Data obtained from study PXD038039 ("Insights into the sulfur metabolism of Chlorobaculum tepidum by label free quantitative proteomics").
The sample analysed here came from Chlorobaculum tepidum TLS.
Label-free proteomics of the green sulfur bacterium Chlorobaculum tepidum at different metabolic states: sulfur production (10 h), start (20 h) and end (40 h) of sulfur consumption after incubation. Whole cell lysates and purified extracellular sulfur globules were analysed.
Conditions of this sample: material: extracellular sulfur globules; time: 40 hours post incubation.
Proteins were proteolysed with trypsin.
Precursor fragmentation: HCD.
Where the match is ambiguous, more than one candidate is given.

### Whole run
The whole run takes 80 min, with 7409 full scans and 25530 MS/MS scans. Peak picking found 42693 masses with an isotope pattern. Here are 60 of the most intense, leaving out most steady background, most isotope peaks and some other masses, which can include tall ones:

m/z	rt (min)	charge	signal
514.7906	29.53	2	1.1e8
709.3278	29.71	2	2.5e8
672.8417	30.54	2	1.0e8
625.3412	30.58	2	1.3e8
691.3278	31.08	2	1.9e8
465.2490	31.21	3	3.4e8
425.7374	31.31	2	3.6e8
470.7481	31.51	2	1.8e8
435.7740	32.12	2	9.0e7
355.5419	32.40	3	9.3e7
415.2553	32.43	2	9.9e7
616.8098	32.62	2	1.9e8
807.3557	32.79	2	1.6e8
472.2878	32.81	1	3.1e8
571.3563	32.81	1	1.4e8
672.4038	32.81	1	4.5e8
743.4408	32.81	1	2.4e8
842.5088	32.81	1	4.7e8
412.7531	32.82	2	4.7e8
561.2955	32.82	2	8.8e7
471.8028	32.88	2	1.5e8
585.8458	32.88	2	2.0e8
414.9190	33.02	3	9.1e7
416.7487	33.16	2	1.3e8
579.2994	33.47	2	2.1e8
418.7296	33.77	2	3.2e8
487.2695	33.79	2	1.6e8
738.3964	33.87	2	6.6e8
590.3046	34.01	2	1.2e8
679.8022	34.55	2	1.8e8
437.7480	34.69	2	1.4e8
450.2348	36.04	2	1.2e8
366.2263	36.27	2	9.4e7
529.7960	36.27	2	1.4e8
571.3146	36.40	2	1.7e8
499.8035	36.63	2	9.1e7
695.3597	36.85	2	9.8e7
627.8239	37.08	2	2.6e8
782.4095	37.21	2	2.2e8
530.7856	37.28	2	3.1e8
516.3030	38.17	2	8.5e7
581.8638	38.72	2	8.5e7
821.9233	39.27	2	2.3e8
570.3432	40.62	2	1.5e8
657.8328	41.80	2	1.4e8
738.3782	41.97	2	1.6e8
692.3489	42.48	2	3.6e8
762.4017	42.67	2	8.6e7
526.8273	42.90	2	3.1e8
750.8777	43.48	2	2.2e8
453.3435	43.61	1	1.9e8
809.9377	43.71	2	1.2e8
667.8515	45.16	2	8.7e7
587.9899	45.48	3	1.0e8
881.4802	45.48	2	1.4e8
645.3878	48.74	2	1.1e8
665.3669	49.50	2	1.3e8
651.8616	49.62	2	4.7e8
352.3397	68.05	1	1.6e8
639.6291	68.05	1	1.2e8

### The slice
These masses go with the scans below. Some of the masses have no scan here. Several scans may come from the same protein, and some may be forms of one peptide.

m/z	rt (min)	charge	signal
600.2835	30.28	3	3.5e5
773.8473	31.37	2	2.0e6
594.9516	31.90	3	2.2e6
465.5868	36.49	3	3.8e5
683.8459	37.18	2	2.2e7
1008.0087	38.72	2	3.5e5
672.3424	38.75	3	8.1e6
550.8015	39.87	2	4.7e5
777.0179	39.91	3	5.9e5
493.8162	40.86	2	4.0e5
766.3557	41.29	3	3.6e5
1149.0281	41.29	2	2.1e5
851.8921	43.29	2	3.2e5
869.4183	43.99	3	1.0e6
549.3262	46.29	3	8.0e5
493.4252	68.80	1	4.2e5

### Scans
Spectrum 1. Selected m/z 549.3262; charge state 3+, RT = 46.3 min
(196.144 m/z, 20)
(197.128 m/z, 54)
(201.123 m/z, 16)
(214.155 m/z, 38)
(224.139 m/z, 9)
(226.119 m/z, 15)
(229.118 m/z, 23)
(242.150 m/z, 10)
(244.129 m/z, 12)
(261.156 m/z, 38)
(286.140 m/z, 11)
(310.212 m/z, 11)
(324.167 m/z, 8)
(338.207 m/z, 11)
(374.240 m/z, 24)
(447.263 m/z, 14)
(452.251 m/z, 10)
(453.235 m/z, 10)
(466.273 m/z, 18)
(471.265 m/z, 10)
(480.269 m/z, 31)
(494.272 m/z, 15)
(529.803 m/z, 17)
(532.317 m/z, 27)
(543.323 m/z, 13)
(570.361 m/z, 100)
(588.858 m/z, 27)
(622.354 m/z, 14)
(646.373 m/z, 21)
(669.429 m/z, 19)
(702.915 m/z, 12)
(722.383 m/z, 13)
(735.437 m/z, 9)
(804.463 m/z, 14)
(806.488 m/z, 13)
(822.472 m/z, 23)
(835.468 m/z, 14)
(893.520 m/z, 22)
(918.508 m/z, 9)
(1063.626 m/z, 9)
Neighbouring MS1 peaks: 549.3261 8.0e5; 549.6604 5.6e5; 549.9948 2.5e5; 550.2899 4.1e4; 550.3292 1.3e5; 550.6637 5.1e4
Fragment assignments:
mz,ion
261.156,y2
374.240,y3
570.361,y5
669.429,y6
806.488,y7
893.520,y8
447.263,y8²⁺
1063.626,y10
532.317,y10²⁺
588.858,y11²⁺
646.373,y12²⁺
702.915,y13²⁺
242.150,b2
244.129,y2-NH3
224.139,b2-H2O
338.207,b3-NH3
452.251,b4-H2O
453.235,b4-NH3
622.354,b6-H2O
735.437,b7-H2O
822.472,b8-H2O
480.269,b9-H2O²⁺
529.803,b10-H2O²⁺
214.155,a2
543.323,precursor-H2O³⁺
197.128,internal VP
201.123,internal LS
229.118,internal LD
286.140,internal DLG
310.212,internal PVL
324.167,internal SHV
Peptide candidates: {"QILDLGLSHVPVLNK": "99%"}

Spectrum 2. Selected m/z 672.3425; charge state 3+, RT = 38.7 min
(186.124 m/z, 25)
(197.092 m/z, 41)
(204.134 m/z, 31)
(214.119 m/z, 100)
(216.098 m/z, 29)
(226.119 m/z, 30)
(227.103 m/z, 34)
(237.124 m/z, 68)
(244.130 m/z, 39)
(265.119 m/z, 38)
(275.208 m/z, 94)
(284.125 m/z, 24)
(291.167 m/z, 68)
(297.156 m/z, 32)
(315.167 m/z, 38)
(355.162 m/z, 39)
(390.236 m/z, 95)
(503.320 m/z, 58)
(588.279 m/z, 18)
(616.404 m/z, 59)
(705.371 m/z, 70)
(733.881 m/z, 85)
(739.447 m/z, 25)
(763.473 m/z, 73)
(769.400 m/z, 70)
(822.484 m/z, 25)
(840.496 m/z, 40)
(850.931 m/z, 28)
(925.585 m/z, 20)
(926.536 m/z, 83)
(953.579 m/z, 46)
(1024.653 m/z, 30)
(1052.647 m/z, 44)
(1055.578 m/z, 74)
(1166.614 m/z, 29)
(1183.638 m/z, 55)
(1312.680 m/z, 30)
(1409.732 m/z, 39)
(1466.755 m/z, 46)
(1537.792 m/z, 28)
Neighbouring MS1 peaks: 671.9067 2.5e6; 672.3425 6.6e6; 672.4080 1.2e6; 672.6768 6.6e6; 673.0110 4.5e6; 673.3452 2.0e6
Fragment assignments:
mz,ion
275.208,y2
390.236,y3
503.320,y4
616.404,y5
763.473,y6
926.536,y7
1055.578,y8
1183.638,y9
1312.680,y10
1409.732,y11
705.371,y11²⁺
1466.755,y12
733.881,y12²⁺
1537.792,y13
769.400,y13²⁺
850.931,y14²⁺
214.119,b2
315.167,b3
1166.614,y9-NH3
197.092,b2-NH3
297.156,b3-H2O
588.279,b6-H2O
186.124,a2
216.098,internal NT
226.119,internal AGP
227.103,internal PE
237.124,internal TY-CO
244.130,internal DK
265.119,internal TY
284.125,internal GPE
355.162,internal PEQ
Peptide candidates: {"VNTYAGPEQEYFLIDKK": "99%"}

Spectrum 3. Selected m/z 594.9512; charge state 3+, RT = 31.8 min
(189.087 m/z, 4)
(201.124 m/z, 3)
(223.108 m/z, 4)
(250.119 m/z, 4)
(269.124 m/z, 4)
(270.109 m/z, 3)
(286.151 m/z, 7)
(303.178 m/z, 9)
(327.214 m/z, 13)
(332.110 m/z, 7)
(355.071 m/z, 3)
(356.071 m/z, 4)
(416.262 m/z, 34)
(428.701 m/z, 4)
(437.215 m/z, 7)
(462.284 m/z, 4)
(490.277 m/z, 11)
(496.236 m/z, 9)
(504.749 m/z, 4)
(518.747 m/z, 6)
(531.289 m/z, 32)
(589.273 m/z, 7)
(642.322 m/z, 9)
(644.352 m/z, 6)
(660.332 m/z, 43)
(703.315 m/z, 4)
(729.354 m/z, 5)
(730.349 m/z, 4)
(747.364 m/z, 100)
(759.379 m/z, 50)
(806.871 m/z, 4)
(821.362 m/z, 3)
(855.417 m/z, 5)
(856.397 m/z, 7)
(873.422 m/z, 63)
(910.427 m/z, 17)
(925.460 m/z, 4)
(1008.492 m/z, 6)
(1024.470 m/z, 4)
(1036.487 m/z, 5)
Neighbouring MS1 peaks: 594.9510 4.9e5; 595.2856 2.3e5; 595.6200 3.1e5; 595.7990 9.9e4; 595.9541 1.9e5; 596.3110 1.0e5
Fragment assignments:
mz,ion
303.178,y2
416.262,y3
531.289,y4
660.332,y5
747.364,y6
910.427,y7
1024.470,y8
806.871,y13²⁺
327.214,b3
490.277,b4
644.352,b6
759.379,b7
873.422,b8
437.215,b8²⁺
1036.487,b9
518.747,b9²⁺
286.151,y2-NH3
642.322,y5-H2O
729.354,y6-H2O
855.417,b8-H2O
428.701,b8-NH3²⁺
462.284,a4
1008.492,a9
589.273,precursor-NH3³⁺
270.109,internal PGD
332.110,internal SED
Peptide candidates: {"AVRYPGDNYSEDLQR": "99%"}

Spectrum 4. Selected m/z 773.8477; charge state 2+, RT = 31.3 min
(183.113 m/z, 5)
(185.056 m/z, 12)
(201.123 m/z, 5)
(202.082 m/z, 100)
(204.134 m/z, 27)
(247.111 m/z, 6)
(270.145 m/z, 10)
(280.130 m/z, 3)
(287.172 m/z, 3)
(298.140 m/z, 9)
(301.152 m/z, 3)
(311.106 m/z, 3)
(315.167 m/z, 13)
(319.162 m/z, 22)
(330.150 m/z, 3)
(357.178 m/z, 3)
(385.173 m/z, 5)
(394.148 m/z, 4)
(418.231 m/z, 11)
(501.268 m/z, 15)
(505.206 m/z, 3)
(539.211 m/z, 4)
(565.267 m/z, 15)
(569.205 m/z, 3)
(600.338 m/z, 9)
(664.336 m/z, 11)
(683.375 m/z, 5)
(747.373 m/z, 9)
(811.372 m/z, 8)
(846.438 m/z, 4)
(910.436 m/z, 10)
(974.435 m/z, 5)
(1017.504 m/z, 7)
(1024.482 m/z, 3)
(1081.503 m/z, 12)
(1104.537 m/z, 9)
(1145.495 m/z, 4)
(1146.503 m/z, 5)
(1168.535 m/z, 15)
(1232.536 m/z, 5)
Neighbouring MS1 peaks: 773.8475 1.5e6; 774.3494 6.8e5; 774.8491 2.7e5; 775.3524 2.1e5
Fragment assignments:
mz,ion
204.134,y2
319.162,y3
418.231,y4
565.267,y5
664.336,y6
811.372,y7
974.435,y8
1145.495,y10
1232.536,y11
202.082,b2
315.167,b3
301.152,y3-H2O
501.268,y5-CH4SO
600.338,y6-CH4SO
747.373,y7-CH4SO
910.436,y8-CH4SO
1024.482,y9-CH4SO
1081.503,y10-CH4SO
1168.535,y11-CH4SO
185.056,b2-NH3
298.140,b3-NH3
385.173,b4-NH3
287.172,a3
183.113,internal LS-H2O
201.123,internal LS
247.111,internal M[Oxidation]V
311.106,internal YM[Oxidation]
394.148,internal M[Oxidation]VM[Oxidation]
Peptide candidates: {"SNLSGNYM[Oxidation]VM[Oxidation]VDGK": "99%"}

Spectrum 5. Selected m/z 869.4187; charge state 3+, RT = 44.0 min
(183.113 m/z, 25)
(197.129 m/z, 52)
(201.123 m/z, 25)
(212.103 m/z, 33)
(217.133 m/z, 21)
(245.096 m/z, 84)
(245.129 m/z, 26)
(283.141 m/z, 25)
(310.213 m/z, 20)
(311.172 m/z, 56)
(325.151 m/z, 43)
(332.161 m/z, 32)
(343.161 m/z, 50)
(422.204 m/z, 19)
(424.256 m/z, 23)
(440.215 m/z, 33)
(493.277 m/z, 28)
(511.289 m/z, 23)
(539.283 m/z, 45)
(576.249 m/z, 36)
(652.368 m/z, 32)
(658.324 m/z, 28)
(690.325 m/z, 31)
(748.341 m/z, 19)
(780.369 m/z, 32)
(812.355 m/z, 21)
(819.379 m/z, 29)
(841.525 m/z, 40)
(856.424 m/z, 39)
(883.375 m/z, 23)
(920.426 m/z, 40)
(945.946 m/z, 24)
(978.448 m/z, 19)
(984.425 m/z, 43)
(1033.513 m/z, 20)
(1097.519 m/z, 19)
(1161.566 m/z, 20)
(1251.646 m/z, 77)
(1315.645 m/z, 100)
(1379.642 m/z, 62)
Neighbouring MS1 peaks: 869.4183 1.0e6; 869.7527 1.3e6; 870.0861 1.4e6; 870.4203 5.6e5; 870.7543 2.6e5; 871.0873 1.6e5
Fragment assignments:
mz,ion
883.375,y7
984.425,y8
1097.519,y9
1379.642,y13
690.325,y13²⁺
343.161,b3
440.215,b4
539.283,b5
652.368,b6
325.151,b3-H2O
422.204,b4-H2O
201.123,a2
511.289,a5
212.103,internal PGG
283.141,internal PGGA
310.213,internal PVI
311.172,internal VNP
332.161,internal PFS
424.256,internal NPVI
576.249,internal PFSPM[Oxidation]
Peptide candidates: {"EVNPVIPFSPM[Oxidation]PGGALTANTQM[Dioxidation]MR": "20%", "EVNPVIPFSPM[Oxidation]PGGALTANTQMM[Dioxidation]R": "15%"}
The doubt is over which residue is modified.

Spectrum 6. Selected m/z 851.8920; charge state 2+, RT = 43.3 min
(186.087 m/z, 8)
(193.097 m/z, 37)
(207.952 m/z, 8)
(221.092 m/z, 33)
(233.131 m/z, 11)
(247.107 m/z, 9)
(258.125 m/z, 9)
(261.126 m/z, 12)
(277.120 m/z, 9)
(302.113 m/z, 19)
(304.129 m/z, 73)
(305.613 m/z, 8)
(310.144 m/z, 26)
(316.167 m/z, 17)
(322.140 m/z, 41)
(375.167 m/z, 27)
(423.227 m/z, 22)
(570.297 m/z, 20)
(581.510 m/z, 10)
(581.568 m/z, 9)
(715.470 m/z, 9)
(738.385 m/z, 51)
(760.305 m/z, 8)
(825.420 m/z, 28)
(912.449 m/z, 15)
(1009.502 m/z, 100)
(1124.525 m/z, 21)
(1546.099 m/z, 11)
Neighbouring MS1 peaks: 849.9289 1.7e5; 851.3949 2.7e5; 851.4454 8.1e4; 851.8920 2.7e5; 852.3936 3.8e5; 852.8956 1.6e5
Fragment assignments:
mz,ion
310.144,y2
423.227,y3
570.297,y4
738.385,y6
825.420,y7
912.449,y8
1009.502,y9
1124.525,y10
221.092,b2
322.140,b3
304.129,b3-H2O
375.167,b4-H2O
193.097,a2
258.125,internal AW
277.120,internal LM[Dioxidation]
302.113,internal WD
316.167,internal PAF
Peptide candidates: {"GYTAWDPSSPAFLM[Dioxidation]K": "90%"}

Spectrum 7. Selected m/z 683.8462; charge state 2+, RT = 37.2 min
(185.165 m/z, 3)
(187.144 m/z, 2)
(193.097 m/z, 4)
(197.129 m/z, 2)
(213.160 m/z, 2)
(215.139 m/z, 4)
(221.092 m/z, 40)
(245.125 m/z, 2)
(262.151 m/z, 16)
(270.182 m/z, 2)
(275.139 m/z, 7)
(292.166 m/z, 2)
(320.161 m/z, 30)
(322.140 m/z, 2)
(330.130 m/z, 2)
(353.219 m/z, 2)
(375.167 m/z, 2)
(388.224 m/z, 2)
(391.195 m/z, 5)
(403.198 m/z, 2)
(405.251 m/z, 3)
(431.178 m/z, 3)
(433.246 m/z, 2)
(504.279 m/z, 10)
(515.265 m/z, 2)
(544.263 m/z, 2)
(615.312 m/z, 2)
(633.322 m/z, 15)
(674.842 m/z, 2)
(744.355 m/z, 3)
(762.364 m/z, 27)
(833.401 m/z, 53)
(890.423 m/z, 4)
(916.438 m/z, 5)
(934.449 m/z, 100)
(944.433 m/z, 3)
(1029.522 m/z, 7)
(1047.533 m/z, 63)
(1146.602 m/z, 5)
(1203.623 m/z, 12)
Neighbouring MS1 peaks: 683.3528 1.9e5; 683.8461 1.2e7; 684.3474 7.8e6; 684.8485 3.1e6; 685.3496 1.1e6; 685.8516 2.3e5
Fragment assignments:
mz,ion
262.151,y2
391.195,y3
504.279,y4
633.322,y5
762.364,y6
833.401,y7
934.449,y8
1047.533,y9
1146.602,y10
1203.623,y11
221.092,b2
320.161,b3
433.246,b4
245.125,y2-NH3
615.312,y5-H2O
744.355,y6-H2O
916.438,y8-H2O
1029.522,y9-H2O
515.265,y9-H2O²⁺
193.097,a2
292.166,a3
405.251,a4
674.842,precursor-H2O²⁺
185.165,internal VL-CO
187.144,internal LT-CO
197.129,internal LT-H2O
213.160,internal VL
215.139,internal LT
270.182,internal GVL
330.130,internal AEE
431.178,internal TAEE
Peptide candidates: {"YGVLTAEEIESR": "99%"}

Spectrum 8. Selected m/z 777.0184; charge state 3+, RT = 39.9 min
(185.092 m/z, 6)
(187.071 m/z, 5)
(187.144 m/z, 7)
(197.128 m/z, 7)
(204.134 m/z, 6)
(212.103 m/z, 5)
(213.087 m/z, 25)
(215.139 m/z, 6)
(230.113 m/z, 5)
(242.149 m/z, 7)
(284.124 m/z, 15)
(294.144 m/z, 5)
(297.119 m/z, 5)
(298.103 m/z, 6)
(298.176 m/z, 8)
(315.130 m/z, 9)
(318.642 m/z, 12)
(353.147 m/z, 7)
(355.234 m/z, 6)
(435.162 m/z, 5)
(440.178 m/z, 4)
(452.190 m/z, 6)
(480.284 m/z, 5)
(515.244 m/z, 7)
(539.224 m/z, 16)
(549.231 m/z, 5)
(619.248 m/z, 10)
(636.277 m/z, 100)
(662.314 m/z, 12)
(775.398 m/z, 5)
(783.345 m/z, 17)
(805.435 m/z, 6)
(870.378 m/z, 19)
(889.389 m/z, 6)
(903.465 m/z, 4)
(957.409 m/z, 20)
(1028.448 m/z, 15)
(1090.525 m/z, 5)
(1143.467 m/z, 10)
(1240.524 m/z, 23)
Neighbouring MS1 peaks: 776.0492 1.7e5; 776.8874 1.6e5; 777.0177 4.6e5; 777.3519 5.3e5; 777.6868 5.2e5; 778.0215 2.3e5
Fragment assignments:
mz,ion
452.190,y4
539.224,y5
636.277,y6
318.642,y6²⁺
783.345,y7
870.378,y8
957.409,y9
1028.448,y10
1143.467,y11
1240.524,y12
549.231,b5
662.314,b6
775.398,b7
903.465,b8
435.162,y4-NH3
619.248,y6-NH3
185.092,internal PS
187.071,internal GE
213.087,internal PD
242.149,internal QL
284.124,internal GEP
297.119,internal GEQ-H2O
315.130,internal GEQ
355.234,internal QLI
Peptide candidates: {"FSGEQLIQGEPDASSFPSGGM[Dioxidation]R": "85%"}

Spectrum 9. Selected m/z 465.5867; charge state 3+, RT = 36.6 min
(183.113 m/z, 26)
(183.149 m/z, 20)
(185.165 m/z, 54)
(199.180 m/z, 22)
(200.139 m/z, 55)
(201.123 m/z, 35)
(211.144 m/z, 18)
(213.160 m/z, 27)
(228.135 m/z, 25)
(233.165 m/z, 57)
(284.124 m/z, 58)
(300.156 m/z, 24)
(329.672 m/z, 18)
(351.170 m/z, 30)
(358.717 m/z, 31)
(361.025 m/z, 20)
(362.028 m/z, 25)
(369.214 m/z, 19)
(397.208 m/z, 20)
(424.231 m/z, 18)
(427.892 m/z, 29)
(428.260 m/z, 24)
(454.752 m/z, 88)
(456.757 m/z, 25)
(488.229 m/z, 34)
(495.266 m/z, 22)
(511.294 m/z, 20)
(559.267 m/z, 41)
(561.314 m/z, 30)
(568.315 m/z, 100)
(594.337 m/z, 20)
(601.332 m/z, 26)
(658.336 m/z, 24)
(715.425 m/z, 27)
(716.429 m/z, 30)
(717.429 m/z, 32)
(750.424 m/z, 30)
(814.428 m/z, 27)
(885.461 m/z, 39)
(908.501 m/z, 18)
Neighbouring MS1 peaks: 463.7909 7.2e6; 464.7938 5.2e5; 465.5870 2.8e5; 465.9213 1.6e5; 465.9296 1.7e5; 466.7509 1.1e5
Fragment assignments:
mz,ion
351.170,y3
488.229,y4
559.267,y5
658.336,y6
329.672,y6²⁺
814.428,y8
885.461,y9
427.892,y13³⁺
211.144,b2
397.208,b4
424.231,y4-CH4SO
495.266,y5-CH4SO
594.337,y6-CH4SO
750.424,y8-CH4SO
183.149,a2
369.214,a4
228.135,internal AGV
284.124,internal PAD
300.156,internal ADI
Peptide candidates: {"LPADIAGVVAHGM[Oxidation]K": "99%"}

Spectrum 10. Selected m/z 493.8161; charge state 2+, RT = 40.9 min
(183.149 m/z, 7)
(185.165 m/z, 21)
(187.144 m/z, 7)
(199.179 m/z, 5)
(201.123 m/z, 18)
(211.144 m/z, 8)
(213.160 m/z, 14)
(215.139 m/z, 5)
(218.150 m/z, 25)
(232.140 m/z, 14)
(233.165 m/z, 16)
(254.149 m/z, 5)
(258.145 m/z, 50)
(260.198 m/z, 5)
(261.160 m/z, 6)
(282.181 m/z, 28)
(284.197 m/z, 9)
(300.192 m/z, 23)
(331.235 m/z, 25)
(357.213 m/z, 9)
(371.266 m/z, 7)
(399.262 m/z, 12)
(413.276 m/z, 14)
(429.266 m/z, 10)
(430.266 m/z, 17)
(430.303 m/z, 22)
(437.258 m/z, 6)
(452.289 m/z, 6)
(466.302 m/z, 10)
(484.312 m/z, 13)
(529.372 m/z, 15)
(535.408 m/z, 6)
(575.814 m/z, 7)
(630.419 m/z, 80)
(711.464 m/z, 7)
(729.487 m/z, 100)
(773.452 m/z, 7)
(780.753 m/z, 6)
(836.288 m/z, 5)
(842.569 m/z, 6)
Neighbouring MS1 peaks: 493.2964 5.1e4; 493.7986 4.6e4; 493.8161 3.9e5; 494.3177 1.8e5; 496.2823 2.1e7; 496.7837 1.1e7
Fragment assignments:
mz,ion
218.150,y2
331.235,y3
430.303,y4
529.372,y5
630.419,y6
729.487,y7
842.569,y8
258.145,b3
357.213,b4
201.123,y2-NH3
413.276,y4-NH3
185.165,internal IV-CO
213.160,internal IV
282.181,internal VTV-H2O
284.197,internal VLA
300.192,internal VTV
399.262,internal VTVV
Peptide candidates: {"SGIVTVVLAK": "99%"}

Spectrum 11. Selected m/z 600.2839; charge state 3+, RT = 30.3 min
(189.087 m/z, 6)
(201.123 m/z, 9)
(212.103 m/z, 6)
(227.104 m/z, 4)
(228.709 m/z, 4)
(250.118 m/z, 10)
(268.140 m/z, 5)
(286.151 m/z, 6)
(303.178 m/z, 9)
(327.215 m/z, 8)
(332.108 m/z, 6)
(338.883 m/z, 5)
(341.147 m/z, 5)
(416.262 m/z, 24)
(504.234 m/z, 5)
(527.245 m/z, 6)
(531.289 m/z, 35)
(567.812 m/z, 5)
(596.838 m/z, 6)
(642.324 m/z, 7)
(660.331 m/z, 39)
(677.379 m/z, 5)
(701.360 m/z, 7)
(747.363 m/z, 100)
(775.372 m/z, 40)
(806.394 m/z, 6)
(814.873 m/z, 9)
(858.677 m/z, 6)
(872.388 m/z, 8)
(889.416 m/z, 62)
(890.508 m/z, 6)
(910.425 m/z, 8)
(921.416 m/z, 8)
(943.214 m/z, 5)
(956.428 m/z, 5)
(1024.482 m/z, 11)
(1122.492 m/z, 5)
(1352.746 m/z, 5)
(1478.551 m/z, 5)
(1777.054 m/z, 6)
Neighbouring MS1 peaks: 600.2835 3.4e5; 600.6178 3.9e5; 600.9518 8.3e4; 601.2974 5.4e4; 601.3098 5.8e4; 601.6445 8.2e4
Compared with scan 3, this peptide measures about 16.00 Da heavier. The peaks in common include scan 3's b3, y2, y3, y4, y5, y6 and y7. Moved by the same mass, divided by the ion's charge: scan 3's b7 to 775.372, b8 to 889.416, y13²⁺ to 814.873.
Fragment assignments:
mz,ion
303.178,y2
416.262,y3
531.289,y4
660.331,y5
747.363,y6
910.425,y7
814.873,y13²⁺
327.215,b3
775.372,b7
889.416,b8
286.151,y2-NH3
872.388,b8-NH3
1122.492,b10-NH3
332.108,internal SED
Peptide candidates: {"AVRYP[Oxidation]GDNYSEDLQR": "70%"}

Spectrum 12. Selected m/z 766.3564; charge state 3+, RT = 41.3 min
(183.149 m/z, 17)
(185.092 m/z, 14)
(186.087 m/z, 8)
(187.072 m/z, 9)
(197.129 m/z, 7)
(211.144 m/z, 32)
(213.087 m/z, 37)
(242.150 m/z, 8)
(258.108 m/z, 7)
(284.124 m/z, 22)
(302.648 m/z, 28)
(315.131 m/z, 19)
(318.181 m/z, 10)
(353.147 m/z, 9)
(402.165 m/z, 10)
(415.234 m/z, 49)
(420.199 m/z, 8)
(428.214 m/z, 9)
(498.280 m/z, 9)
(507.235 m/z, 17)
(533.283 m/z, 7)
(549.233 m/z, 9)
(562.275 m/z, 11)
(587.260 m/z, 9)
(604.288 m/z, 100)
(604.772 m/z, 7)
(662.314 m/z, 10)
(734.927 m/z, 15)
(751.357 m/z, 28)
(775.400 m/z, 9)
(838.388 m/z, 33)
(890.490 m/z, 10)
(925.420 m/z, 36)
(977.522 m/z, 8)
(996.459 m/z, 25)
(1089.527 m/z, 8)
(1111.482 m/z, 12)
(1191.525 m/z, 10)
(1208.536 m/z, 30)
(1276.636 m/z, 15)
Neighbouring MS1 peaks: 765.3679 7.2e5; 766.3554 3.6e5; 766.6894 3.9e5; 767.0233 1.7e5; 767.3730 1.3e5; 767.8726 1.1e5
Compared with scan 8, the neutral mass is about 31.99 Da lighter. Shared peaks include that scan's b5, b6 and b7. Shifted by that mass, divided by the ion's charge: that scan's y4 to 420.199, y5 to 507.235, y6 to 604.288, y6²⁺ to 302.648, y7 to 751.357.
Fragment assignments:
mz,ion
420.199,y4
507.235,y5
604.288,y6
302.648,y6²⁺
751.357,y7
838.388,y8
925.420,y9
996.459,y10
1111.482,y11
1208.536,y12
604.772,y12²⁺
549.233,b5
662.314,b6
775.400,b7
1089.527,b10
587.260,y6-NH3
185.092,internal PS
186.087,internal QG
187.072,internal GE
213.087,internal PD
242.150,internal QL
258.108,internal EQ
284.124,internal GEP
315.131,internal GEQ
402.165,internal SGEQ
428.214,internal GEQL
Peptide candidates: {"FSGEQLIQGEPDASSFPSGGMR": "99%"}

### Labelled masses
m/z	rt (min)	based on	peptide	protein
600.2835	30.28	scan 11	AVRYP[Oxidation]GDNYSEDLQR (uncertain)	glnA, if the peptide is right
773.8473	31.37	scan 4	SNLSGNYM[Oxidation]VM[Oxidation]VDGK	oadA
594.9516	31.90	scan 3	AVRYPGDNYSEDLQR	glnA
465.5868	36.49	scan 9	LPADIAGVVAHGM[Oxidation]K	glnA
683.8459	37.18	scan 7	YGVLTAEEIESR	glnA
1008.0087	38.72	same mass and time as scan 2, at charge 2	VNTYAGPEQEYFLIDKK	glnA
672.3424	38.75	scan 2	VNTYAGPEQEYFLIDKK	glnA
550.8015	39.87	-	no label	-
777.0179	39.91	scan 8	FSGEQLIQGEPDASSFPSGGM[Dioxidation]R	glnA
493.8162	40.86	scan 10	SGIVTVVLAK	oadA
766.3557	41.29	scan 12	FSGEQLIQGEPDASSFPSGGMR	glnA
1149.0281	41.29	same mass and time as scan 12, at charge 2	FSGEQLIQGEPDASSFPSGGMR	glnA
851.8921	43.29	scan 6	GYTAWDPSSPAFLM[Dioxidation]K	glnA
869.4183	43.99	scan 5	EVNPVIPFSPM[Oxidation]PGGALTANTQM[Dioxidation]MR (only a guess)	oadA, if the peptide is right
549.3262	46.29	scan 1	QILDLGLSHVPVLNK	glnA
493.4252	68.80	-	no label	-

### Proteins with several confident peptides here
- Scans 1, 2, 3, 6, 7, 8, 9 and 12: 7 peptides of Glutamine synthetase (glnA, Q8KCK4). These scans cover residues 45-58, 100-121, 128-142, 195-211, 423-437, 515-529 and 561-572 of its 714 residues. Scan 11 may belong here too.
- Scans 4 and 10: 2 peptides of Oxaloacetate decarboxylase, alpha subunit (oadA, Q8KE56). These scans cover residues 506-519 and 603-612 of its 627 residues. Scan 5 may belong here too.